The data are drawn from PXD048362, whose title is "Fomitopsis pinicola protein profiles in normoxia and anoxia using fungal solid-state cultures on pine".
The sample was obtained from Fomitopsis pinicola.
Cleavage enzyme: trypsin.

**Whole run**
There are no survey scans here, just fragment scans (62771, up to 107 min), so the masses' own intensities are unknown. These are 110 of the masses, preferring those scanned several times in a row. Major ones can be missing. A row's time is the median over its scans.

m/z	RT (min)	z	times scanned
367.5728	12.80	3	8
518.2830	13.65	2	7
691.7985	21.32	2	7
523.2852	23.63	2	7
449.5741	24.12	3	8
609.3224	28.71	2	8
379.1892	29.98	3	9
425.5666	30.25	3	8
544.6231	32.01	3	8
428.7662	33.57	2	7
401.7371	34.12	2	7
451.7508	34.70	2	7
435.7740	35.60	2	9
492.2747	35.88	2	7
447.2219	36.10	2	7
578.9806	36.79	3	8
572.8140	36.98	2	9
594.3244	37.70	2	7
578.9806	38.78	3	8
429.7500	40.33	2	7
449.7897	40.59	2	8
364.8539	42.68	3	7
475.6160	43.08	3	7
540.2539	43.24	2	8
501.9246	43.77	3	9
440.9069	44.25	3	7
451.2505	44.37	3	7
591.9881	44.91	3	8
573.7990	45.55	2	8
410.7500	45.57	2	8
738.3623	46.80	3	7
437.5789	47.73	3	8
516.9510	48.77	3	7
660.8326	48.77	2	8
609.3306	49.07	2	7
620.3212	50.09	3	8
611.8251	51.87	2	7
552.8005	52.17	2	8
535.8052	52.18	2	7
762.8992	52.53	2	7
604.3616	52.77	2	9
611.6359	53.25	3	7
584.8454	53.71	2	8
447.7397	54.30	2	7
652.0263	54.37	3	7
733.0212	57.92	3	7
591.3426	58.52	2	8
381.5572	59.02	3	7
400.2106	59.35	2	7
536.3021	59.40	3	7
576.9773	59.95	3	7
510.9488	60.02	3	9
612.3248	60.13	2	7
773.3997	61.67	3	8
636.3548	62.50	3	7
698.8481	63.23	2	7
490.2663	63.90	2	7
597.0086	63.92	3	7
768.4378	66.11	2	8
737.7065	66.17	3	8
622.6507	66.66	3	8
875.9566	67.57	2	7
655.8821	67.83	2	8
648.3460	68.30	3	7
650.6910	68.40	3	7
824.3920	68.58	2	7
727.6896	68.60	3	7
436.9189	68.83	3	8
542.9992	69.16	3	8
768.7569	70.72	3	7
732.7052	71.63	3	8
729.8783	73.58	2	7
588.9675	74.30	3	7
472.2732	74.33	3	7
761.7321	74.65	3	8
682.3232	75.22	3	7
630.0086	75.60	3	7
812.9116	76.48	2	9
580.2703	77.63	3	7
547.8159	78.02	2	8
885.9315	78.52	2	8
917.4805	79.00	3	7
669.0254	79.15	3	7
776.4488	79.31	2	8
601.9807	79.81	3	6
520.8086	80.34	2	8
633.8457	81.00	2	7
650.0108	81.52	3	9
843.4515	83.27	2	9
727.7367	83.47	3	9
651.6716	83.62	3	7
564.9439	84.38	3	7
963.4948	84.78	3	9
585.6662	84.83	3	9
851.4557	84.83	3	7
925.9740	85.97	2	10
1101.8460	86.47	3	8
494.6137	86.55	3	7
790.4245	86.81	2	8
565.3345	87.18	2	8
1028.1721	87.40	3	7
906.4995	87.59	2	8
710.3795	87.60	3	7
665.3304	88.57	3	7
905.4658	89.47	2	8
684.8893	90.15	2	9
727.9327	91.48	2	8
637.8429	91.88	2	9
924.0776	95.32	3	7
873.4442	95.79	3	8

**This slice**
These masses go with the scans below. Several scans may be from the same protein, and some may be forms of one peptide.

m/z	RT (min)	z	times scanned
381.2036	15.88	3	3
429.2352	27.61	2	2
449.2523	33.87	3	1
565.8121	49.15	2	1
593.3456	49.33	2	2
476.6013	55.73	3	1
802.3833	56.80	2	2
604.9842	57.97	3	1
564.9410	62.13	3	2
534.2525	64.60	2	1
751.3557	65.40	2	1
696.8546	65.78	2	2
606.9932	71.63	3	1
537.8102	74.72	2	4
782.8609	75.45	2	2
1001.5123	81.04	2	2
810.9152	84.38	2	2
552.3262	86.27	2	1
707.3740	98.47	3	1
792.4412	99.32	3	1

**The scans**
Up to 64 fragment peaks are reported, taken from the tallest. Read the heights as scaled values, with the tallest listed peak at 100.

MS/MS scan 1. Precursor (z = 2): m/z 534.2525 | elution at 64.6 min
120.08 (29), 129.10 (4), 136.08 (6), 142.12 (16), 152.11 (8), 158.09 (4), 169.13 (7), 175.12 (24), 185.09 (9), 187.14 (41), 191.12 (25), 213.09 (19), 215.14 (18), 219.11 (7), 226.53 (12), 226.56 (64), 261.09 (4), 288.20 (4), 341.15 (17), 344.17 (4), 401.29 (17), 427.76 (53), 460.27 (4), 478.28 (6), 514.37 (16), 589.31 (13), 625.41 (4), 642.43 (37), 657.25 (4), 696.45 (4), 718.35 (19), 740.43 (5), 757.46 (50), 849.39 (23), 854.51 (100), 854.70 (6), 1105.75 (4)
Rank 1: AFMEEVWR (confident, 99%)
Peak labels:
| m/z | ion |
|---|---|
| 175.12 | y1 |
| 460.27 | y3 |
| 589.31 | y4 |
| 718.35 | y5 |
| 849.39 | y6 |
| 219.11 | b2 |
| 158.09 | y1-NH3 |
| 344.17 | y2-NH3 |
| 191.12 | a2 |
| 120.08 | immonium F |
Probable second peptide in the scan: LTPDQILLR (2+, m/z 534.82): b2 215.14, y2 288.20, y3 401.29, y4 514.37, y5 642.43, y6 757.46, y7 854.51

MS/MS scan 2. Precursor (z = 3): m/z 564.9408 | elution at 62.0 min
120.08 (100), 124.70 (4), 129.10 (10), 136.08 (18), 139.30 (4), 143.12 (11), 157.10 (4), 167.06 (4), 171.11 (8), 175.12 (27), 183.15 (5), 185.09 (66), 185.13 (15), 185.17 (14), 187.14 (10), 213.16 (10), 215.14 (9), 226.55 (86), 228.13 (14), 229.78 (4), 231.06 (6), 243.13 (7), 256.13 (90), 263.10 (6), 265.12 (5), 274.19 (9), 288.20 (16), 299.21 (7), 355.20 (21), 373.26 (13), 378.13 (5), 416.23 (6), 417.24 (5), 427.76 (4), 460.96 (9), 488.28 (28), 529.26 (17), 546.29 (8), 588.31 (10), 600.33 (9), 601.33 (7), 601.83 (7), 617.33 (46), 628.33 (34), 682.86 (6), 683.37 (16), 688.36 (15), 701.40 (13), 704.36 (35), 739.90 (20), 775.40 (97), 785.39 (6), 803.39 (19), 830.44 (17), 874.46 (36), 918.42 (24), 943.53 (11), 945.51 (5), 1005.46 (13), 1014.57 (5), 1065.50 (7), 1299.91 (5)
Rank 1: KAVDDVFDDAEDVVR (confident, 99%)
Peak labels:
| m/z | ion |
|---|---|
| 175.12 | y1 |
| 274.19 | y2 |
| 373.26 | y3 |
| 488.28 | y4 |
| 617.33 | y5 |
| 688.36 | y6 |
| 803.39 | y7 |
| 918.42 | y8 |
| 299.21 | b3 |
| 529.26 | b5 |
| 628.33 | b6 |
| 775.40 | b7 |
| 1005.46 | b9 |
| 256.13 | b5-H2O^2 |
| 600.33 | a6 |
| 143.12 | int AV-CO |
| 171.11 | int AV |
| 231.06 | int DD |
| 263.10 | int FD |
| 378.13 | int FDD |
| 120.08 | immonium F |

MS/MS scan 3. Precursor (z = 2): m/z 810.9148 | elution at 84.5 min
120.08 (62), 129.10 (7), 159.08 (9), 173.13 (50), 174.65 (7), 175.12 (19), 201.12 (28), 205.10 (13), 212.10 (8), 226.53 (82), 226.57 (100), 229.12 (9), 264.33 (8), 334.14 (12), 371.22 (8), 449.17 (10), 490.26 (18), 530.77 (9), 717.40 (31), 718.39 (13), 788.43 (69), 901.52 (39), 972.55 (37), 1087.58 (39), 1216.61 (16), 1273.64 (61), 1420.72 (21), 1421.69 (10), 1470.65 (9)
Rank 1: SLFGEDALANLSVER (confident, 99%)
Peak labels:
| m/z | ion |
|---|---|
| 175.12 | y1 |
| 490.26 | y4 |
| 717.40 | y6 |
| 788.43 | y7 |
| 901.52 | y8 |
| 972.55 | y9 |
| 1087.58 | y10 |
| 1216.61 | y11 |
| 1273.64 | y12 |
| 1420.72 | y13 |
| 201.12 | b2 |
| 173.13 | a2 |
| 205.10 | int FG |
| 229.12 | int VE |
| 334.14 | int FGE |
| 449.17 | int FGED |
| 120.08 | immonium F |

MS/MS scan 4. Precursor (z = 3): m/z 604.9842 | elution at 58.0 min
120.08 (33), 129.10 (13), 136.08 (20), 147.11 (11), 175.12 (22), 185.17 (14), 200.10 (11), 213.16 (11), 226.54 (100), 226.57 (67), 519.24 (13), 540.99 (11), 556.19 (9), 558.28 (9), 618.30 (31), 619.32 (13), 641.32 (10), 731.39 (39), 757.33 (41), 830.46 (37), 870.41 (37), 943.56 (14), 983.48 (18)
Rank 1: RGENDGQLLVLVSC[Carbamidomethyl]PR (fairly confident, 90%)
Peak labels:
| m/z | ion |
|---|---|
| 175.12 | y1 |
| 519.24 | y4 |
| 618.30 | y5 |
| 731.39 | y6 |
| 830.46 | y7 |
| 757.33 | b7 |
| 870.41 | b8 |
| 185.17 | int LV-CO |
| 213.16 | int LV |

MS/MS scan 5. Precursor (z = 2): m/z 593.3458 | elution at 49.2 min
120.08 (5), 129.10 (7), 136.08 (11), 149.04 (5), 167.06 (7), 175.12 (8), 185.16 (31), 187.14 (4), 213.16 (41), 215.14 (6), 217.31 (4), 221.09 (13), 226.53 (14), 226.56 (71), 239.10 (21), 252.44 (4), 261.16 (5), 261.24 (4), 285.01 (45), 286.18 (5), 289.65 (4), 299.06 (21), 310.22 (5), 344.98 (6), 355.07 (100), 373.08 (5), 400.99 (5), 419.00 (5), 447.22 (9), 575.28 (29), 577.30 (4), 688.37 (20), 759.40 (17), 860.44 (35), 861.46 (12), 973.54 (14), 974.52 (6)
Rank 1: VLITALGAGEGGK (confident, 99%)
Peak labels:
| m/z | ion |
|---|---|
| 261.16 | y3 |
| 447.22 | y5 |
| 575.28 | y7 |
| 688.37 | y8 |
| 759.40 | y9 |
| 860.44 | y10 |
| 973.54 | y11 |
| 213.16 | b2 |
| 129.10 | y1-H2O |
| 185.16 | a2 |
| 286.18 | int ITA |

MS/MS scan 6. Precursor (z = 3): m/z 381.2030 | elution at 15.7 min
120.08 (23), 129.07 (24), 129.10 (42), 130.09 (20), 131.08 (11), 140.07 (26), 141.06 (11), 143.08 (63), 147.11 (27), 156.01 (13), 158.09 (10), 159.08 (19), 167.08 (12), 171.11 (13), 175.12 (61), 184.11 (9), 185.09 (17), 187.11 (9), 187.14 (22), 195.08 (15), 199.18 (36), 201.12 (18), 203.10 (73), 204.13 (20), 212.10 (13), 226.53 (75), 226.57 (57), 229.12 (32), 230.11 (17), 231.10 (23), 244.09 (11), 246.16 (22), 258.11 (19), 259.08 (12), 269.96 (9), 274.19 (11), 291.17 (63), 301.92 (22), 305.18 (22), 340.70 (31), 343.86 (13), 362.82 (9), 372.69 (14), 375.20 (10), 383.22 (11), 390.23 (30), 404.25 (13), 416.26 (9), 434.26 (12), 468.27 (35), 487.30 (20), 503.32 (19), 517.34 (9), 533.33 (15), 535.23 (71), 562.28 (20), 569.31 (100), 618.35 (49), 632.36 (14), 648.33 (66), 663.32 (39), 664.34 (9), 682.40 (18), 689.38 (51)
Rank 1: TEAGTITGHVR (confident, 99%)
Peak labels:
| m/z | ion |
|---|---|
| 175.12 | y1 |
| 274.19 | y2 |
| 468.27 | y4 |
| 569.31 | y5 |
| 682.40 | y6 |
| 231.10 | b2 |
| 158.09 | y1-NH3 |
| 383.22 | y7-H2O^2 |
| 203.10 | a2 |
| 375.20 | parent-H2O^3 |
| 212.10 | int AGT-H2O |
| 230.11 | int AGT |
| 258.11 | int EAG |

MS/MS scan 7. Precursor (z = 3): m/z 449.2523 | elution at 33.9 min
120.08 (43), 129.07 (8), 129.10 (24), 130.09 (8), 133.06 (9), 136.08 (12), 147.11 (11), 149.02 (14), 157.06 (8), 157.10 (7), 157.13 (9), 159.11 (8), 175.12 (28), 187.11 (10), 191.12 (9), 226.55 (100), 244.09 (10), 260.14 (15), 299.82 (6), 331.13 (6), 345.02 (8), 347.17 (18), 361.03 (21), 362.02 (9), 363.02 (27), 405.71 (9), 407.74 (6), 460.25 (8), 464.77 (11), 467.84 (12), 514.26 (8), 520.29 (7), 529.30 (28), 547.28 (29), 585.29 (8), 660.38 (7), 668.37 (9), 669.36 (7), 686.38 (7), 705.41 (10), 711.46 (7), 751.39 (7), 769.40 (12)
Rank 1: SKTQGIALSLGDR (fairly confident, 90%)
Peak labels:
| m/z | ion |
|---|---|
| 175.12 | y1 |
| 347.17 | y3 |
| 460.25 | y4 |
| 547.28 | y5 |
| 660.38 | y6 |
| 686.38 | b7 |
| 668.37 | b7-H2O |
| 669.36 | b7-NH3 |
| 520.29 | b11-NH3^2 |

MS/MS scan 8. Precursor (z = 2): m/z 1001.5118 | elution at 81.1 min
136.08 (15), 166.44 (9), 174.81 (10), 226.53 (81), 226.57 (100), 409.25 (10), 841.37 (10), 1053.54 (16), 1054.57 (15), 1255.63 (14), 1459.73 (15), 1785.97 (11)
Rank 1: ISQLTGFSDPIYAEAYVK (tentative, 60%)
Peak labels:
| m/z | ion |
|---|---|
| 409.25 | y3 |
| 1053.54 | y9 |
| 1255.63 | y11 |
| 1459.73 | y13 |
| 136.08 | immonium Y |

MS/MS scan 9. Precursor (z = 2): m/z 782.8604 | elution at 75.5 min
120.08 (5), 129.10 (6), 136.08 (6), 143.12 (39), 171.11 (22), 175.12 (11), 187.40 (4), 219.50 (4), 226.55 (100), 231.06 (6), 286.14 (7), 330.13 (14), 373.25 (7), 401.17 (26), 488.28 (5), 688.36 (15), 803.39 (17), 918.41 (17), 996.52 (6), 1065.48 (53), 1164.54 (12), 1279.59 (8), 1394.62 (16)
Compared with scan 2, the neutral mass is about 128.09 Da lighter. Recurring here: that scan's y1, y3, y4, y6, y7 and y8. Shifted by that mass: that scan's b3 to 171.11 (b2 here), b5 to 401.17 (b4 here).
Rank 1: AVDDVFDDAEDVVR (confident, 99%)
Peak labels:
| m/z | ion |
|---|---|
| 175.12 | y1 |
| 373.25 | y3 |
| 488.28 | y4 |
| 688.36 | y6 |
| 803.39 | y7 |
| 918.41 | y8 |
| 1065.48 | y9 |
| 1164.54 | y10 |
| 1279.59 | y11 |
| 1394.62 | y12 |
| 171.11 | b2 |
| 286.14 | b3 |
| 401.17 | b4 |
| 143.12 | a2 |
| 231.06 | int DD |
| 330.13 | int VDD |
| 120.08 | immonium F |

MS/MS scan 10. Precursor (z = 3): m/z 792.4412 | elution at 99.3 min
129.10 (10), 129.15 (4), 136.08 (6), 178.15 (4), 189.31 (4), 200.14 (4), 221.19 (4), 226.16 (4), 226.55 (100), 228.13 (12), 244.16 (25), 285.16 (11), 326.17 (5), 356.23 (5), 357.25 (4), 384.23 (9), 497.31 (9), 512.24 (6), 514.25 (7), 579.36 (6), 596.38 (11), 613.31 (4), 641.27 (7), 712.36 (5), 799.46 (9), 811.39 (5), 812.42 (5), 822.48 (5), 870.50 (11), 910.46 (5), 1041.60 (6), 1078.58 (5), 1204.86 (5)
Rank 1: NLGVLVPEVADEVAVAIDDVIPK (fairly confident, 90%)
Peak labels:
| m/z | ion |
|---|---|
| 244.16 | y2 |
| 357.25 | y3 |
| 799.46 | y7 |
| 870.50 | y8 |
| 228.13 | b2 |
| 285.16 | b3 |
| 384.23 | b4 |
| 497.31 | b5 |
| 596.38 | b6 |
| 822.48 | b8 |
| 129.10 | y1-H2O |
| 226.16 | y2-H2O |
| 579.36 | b6-NH3 |
| 200.14 | a2 |
| 356.23 | a4 |
| 326.17 | int VPE |
| 512.24 | int PEVAD |

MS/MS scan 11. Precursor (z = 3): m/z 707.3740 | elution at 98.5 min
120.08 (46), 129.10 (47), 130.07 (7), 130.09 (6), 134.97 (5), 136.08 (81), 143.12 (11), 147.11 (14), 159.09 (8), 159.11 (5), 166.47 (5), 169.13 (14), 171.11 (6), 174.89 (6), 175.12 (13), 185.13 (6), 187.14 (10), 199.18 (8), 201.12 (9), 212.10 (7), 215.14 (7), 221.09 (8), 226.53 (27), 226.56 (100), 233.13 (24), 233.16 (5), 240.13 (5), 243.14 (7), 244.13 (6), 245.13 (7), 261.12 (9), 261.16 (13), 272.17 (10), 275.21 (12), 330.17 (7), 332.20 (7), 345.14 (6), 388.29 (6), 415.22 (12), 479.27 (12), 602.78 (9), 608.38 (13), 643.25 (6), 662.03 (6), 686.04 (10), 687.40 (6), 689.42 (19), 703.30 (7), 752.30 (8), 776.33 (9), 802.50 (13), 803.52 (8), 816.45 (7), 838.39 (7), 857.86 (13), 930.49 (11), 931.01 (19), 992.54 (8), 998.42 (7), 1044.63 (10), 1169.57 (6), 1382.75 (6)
Rank 1: M[Oxidation]LNEDELRDALLLVFANK (fairly confident, 90%)
Peak labels:
| m/z | ion |
|---|---|
| 147.11 | y1 |
| 261.16 | y2 |
| 332.20 | y3 |
| 479.27 | y4 |
| 240.13 | y4^2 |
| 261.12 | b2 |
| 930.49 | b16^2 |
| 129.10 | y1-H2O |
| 130.09 | y1-NH3 |
| 244.13 | y2-NH3 |
| 233.13 | a2 |
| 120.08 | immonium F |

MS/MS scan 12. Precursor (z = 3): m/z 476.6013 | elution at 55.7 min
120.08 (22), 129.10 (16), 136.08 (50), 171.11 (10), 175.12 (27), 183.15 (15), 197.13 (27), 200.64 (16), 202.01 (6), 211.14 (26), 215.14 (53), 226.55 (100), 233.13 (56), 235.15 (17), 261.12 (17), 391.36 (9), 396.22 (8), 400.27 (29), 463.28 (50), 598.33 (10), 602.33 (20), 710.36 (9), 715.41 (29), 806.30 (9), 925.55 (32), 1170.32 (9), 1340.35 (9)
Rank 1: ELPYPLLSDPKR (fairly confident, 90%)
Peak labels:
| m/z | ion |
|---|---|
| 175.12 | y1 |
| 400.27 | y3 |
| 200.64 | y3^2 |
| 602.33 | y5 |
| 715.41 | y6 |
| 925.55 | y8 |
| 463.28 | y8^2 |
| 215.14 | a2 |
| 183.15 | int LP-CO |
| 211.14 | int LP |
| 233.13 | int PY-CO |
| 261.12 | int PY |
| 136.08 | immonium Y |

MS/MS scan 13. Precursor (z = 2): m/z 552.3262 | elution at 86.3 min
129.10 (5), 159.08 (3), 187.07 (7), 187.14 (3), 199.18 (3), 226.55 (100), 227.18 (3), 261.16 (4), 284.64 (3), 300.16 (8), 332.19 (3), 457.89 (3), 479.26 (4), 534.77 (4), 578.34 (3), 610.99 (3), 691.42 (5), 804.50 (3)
Against scan 11, this peptide measures about 1016.46 Da lighter. Recurring here: that scan's y2, y3 and y4.
Rank 1: DALLLVFANK (confident, 99%)
Peak labels:
| m/z | ion |
|---|---|
| 261.16 | y2 |
| 332.19 | y3 |
| 479.26 | y4 |
| 578.34 | y5 |
| 691.42 | y6 |
| 804.50 | y7 |
| 187.07 | b2 |
| 300.16 | b3 |
| 129.10 | y1-H2O |
| 159.08 | a2 |

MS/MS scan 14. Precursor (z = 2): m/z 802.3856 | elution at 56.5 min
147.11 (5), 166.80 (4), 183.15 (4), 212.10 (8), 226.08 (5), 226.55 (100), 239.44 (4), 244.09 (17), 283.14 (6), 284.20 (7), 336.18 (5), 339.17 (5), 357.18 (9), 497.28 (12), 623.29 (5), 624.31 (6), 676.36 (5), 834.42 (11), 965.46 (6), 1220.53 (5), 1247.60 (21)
Rank 1: QDLPNAMSAAEITDK (fairly confident, 90%)
Peak labels:
| m/z | ion |
|---|---|
| 147.11 | y1 |
| 676.36 | y6 |
| 834.42 | y8 |
| 965.46 | y9 |
| 1247.60 | y12 |
| 624.31 | y12^2 |
| 244.09 | b2 |
| 357.18 | b3 |
| 226.08 | b2-H2O |
| 339.17 | b3-H2O |
| 283.14 | int PNA |

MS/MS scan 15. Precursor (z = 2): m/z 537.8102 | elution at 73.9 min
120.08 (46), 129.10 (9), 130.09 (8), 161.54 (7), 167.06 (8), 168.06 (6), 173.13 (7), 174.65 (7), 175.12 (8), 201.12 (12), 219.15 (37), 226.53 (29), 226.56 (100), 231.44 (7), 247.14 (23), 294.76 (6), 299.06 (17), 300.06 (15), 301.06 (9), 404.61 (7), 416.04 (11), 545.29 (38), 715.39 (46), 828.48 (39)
Rank 1: VFIGLPLC[Carbamidomethyl]R (confident, 99%)
Peak labels:
| m/z | ion |
|---|---|
| 175.12 | y1 |
| 545.29 | y4 |
| 715.39 | y6 |
| 828.48 | y7 |
| 247.14 | b2 |
| 219.15 | a2 |
| 120.08 | immonium F |

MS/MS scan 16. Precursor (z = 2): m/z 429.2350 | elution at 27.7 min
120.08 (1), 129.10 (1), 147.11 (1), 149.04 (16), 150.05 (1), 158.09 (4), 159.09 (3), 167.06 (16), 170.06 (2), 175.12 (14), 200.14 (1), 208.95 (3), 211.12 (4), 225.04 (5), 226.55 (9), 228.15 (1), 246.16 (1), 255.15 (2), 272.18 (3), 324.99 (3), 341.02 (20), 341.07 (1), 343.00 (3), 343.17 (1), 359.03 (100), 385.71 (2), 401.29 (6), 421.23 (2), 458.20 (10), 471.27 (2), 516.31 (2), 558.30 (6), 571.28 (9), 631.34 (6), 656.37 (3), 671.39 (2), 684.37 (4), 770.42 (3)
Rank 1: WLSPAQR (fairly confident, 90%)
Peak labels:
| m/z | ion |
|---|---|
| 175.12 | y1 |
| 471.27 | y4 |
| 558.30 | y5 |
| 671.39 | y6 |
| 158.09 | y1-NH3 |
| 272.18 | a2 |
| 159.09 | immonium W |

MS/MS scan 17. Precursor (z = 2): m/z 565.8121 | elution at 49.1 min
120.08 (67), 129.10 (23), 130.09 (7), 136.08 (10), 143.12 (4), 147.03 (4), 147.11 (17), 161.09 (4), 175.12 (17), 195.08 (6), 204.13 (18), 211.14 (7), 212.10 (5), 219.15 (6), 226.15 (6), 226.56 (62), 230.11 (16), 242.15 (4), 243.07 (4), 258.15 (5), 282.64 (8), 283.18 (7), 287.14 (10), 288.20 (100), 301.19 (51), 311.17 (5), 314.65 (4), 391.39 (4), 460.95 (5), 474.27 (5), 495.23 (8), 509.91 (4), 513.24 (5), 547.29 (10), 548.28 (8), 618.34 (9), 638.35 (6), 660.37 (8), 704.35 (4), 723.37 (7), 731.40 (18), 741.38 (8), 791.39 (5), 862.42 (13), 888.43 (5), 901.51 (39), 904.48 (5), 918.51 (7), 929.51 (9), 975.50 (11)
Relative to scan 7, this peptide measures about 215.13 Da lighter. Recurring here: that scan's y1, y5 and y6.
Rank 1: TQGIALSLGDR (confident, 99%)
Peak labels:
| m/z | ion |
|---|---|
| 175.12 | y1 |
| 547.29 | y5 |
| 660.37 | y6 |
| 731.40 | y7 |
| 901.51 | y9 |
| 230.11 | b2 |
| 287.14 | b3 |
| 212.10 | b2-H2O |

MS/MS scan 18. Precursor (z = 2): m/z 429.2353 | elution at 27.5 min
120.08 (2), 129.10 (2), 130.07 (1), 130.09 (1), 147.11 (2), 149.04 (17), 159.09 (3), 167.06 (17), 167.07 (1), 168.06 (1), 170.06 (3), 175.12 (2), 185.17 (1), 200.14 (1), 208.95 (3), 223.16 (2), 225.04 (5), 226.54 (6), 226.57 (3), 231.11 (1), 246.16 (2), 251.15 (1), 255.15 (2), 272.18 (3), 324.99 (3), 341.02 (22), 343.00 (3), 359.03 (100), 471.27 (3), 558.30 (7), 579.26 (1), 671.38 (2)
Same precursor as scan 16 and at about the same time. The peaks in common include scan 16's y1, y4, y5 and y6.
Rank 1: WLSPAQR (fairly confident, 90%)
Peak labels:
| m/z | ion |
|---|---|
| 175.12 | y1 |
| 471.27 | y4 |
| 558.30 | y5 |
| 671.38 | y6 |
| 272.18 | a2 |
| 159.09 | immonium W |

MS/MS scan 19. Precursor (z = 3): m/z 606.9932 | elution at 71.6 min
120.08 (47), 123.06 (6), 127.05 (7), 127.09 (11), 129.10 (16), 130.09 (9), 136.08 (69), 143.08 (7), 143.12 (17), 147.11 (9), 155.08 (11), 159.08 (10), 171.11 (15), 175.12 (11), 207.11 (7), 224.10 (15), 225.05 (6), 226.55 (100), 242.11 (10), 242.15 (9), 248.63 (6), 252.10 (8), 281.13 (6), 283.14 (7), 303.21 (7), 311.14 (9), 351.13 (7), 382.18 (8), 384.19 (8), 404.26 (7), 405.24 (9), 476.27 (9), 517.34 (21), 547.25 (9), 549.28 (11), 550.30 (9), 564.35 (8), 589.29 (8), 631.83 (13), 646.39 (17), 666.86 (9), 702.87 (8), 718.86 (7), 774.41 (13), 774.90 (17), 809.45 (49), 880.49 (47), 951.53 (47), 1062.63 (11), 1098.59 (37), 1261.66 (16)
Rank 1: none found
Several fragments fit a peptide of similar m/z: DGPGSAAYFAAYELTKR (3+, m/z 606.30): y1 175.12, y2 303.21, y3 404.26, y4 517.34, y5 646.39, y6 809.45, y7 880.49, y9 1098.59, y10 1261.66

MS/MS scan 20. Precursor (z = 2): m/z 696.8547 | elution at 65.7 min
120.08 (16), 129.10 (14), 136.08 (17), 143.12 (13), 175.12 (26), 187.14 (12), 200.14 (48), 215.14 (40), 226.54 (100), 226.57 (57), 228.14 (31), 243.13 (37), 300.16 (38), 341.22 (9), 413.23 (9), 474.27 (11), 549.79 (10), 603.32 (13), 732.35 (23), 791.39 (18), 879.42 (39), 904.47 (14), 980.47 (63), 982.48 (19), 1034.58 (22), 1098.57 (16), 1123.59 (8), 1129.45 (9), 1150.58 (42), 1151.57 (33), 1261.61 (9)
Rank 1: LEGLTFEEAVER (confident, 99%)
Peak labels:
| m/z | ion |
|---|---|
| 175.12 | y1 |
| 474.27 | y4 |
| 603.32 | y5 |
| 732.35 | y6 |
| 879.42 | y7 |
| 980.47 | y8 |
| 1150.58 | y10 |
| 243.13 | b2 |
| 300.16 | b3 |
| 413.23 | b4 |
| 1261.61 | y11-H2O |
| 215.14 | a2 |
| 120.08 | immonium F |

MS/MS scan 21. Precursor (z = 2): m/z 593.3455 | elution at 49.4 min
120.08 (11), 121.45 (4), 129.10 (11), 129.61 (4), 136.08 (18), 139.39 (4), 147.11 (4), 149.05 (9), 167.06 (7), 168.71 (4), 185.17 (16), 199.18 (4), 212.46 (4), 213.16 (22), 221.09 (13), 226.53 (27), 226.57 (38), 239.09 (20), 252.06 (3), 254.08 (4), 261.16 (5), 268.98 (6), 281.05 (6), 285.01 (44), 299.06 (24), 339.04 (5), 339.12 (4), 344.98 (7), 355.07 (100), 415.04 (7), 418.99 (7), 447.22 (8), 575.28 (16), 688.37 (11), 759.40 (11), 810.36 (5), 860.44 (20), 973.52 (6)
The same precursor as scan 5 and at about the same time. Recurring here: scan 5's b2, y3, y5, y7, y8, y9, y10 and y11.
Rank 1: VLITALGAGEGGK (confident, 99%)
Peak labels:
| m/z | ion |
|---|---|
| 147.11 | y1 |
| 261.16 | y3 |
| 447.22 | y5 |
| 575.28 | y7 |
| 688.37 | y8 |
| 759.40 | y9 |
| 860.44 | y10 |
| 973.52 | y11 |
| 213.16 | b2 |
| 129.10 | y1-H2O |
| 185.17 | a2 |

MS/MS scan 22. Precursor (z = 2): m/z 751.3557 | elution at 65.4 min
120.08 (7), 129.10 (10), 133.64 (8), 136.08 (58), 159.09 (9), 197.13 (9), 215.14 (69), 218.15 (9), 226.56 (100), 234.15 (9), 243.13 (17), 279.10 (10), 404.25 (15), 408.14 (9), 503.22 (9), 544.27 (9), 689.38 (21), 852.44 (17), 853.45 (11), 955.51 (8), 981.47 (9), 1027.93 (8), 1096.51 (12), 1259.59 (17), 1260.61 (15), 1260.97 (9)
Rank 1: EIYDEYGIDGLSK (confident, 99%)
Peak labels:
| m/z | ion |
|---|---|
| 234.15 | y2 |
| 404.25 | y4 |
| 689.38 | y7 |
| 852.44 | y8 |
| 981.47 | y9 |
| 1096.51 | y10 |
| 1259.59 | y11 |
| 243.13 | b2 |
| 129.10 | y1-H2O |
| 503.22 | b4-H2O |
| 215.14 | a2 |
| 408.14 | int YDE |
| 136.08 | immonium Y |

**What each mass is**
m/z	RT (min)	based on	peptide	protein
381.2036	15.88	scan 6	TEAGTITGHVR	Coatomer subunit beta (S8FZ77)
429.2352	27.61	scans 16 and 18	WLSPAQR	MFS general substrate transporter (A0A165QMX7)
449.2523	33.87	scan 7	SKTQGIALSLGDR	Coatomer subunit beta (S8FZ77)
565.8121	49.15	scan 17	TQGIALSLGDR	Coatomer subunit beta (S8FZ77)
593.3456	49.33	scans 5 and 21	VLITALGAGEGGK	thioredoxin-dependent peroxiredoxin (S8EP52)
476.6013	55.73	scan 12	ELPYPLLSDPKR	thioredoxin-dependent peroxiredoxin (S8EP52)
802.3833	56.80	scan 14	QDLPNAMSAAEITDK	ADP-ribosylation factor (A0A165SV90)
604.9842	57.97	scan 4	RGENDGQLLVLVSC[Carbamidomethyl]PR	DUF590-domain-containing protein (S8FS07)
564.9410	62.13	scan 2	KAVDDVFDDAEDVVR	Coatomer subunit beta (S8FZ77)
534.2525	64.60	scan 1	AFMEEVWR	DUF590-domain-containing protein (S8FS07)
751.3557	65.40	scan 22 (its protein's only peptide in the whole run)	EIYDEYGIDGLSK	DnaJ-domain-containing protein (S8EAV6) (rests on one peptide)
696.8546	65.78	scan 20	LEGLTFEEAVER	MFS general substrate transporter (A0A165QMX7)
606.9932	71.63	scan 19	no label	-
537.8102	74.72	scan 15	VFIGLPLC[Carbamidomethyl]R	Cytochrome P450 (S8EJC1)
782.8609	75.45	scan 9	AVDDVFDDAEDVVR	Coatomer subunit beta (S8FZ77)
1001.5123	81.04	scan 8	ISQLTGFSDPIYAEAYVK (uncertain)	Coatomer subunit beta (S8FZ77), if the peptide is right
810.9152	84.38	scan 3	SLFGEDALANLSVER	Coatomer subunit beta (S8FZ77)
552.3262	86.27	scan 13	DALLLVFANK	ADP-ribosylation factor (A0A165SV90)
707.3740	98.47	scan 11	M[Oxidation]LNEDELRDALLLVFANK	ADP-ribosylation factor (A0A165SV90)
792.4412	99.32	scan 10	NLGVLVPEVADEVAVAIDDVIPK	Cytochrome P450 (S8EJC1)

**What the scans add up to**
- Scans 1 and 4: 2 peptides of DUF590-domain-containing protein (FOMPIDRAFT_1049266, S8FS07, Fomitopsis schrenkii). These scans cover residues 53-68 and 524-531 of its 751 residues.
- Scans 2, 3, 6, 7, 9 and 17: 6 peptides of Coatomer subunit beta (FOMPIDRAFT_1159068, S8FZ77, Fomitopsis schrenkii). These scans cover residues 689-703, 902-927 and 930-942 of its 954 residues. Scan 8 may belong here too.
- Scans 5, 12 and 21: 2 peptides of thioredoxin-dependent peroxiredoxin (FOMPIDRAFT_1027555, S8EP52, Fomitopsis schrenkii). These scans cover residues 166-190 of its 231 residues.
- Scans 10 and 15: 2 peptides of Cytochrome P450 (FOMPIDRAFT_1116288, S8EJC1, Fomitopsis schrenkii). These scans cover residues 134-156 and 181-189 of its 502 residues.
- Scans 11, 13 and 14: 3 peptides of ADP-ribosylation factor (DAEQUDRAFT_722695, A0A165SV90, Daedalea quercina). These scans cover residues 110-142 of its 181 residues.
- Scans 16, 18 and 20: 2 peptides of MFS general substrate transporter (DAEQUDRAFT_690495, A0A165QMX7, Daedalea quercina). These scans cover residues 250-256 and 498-509 of its 517 residues.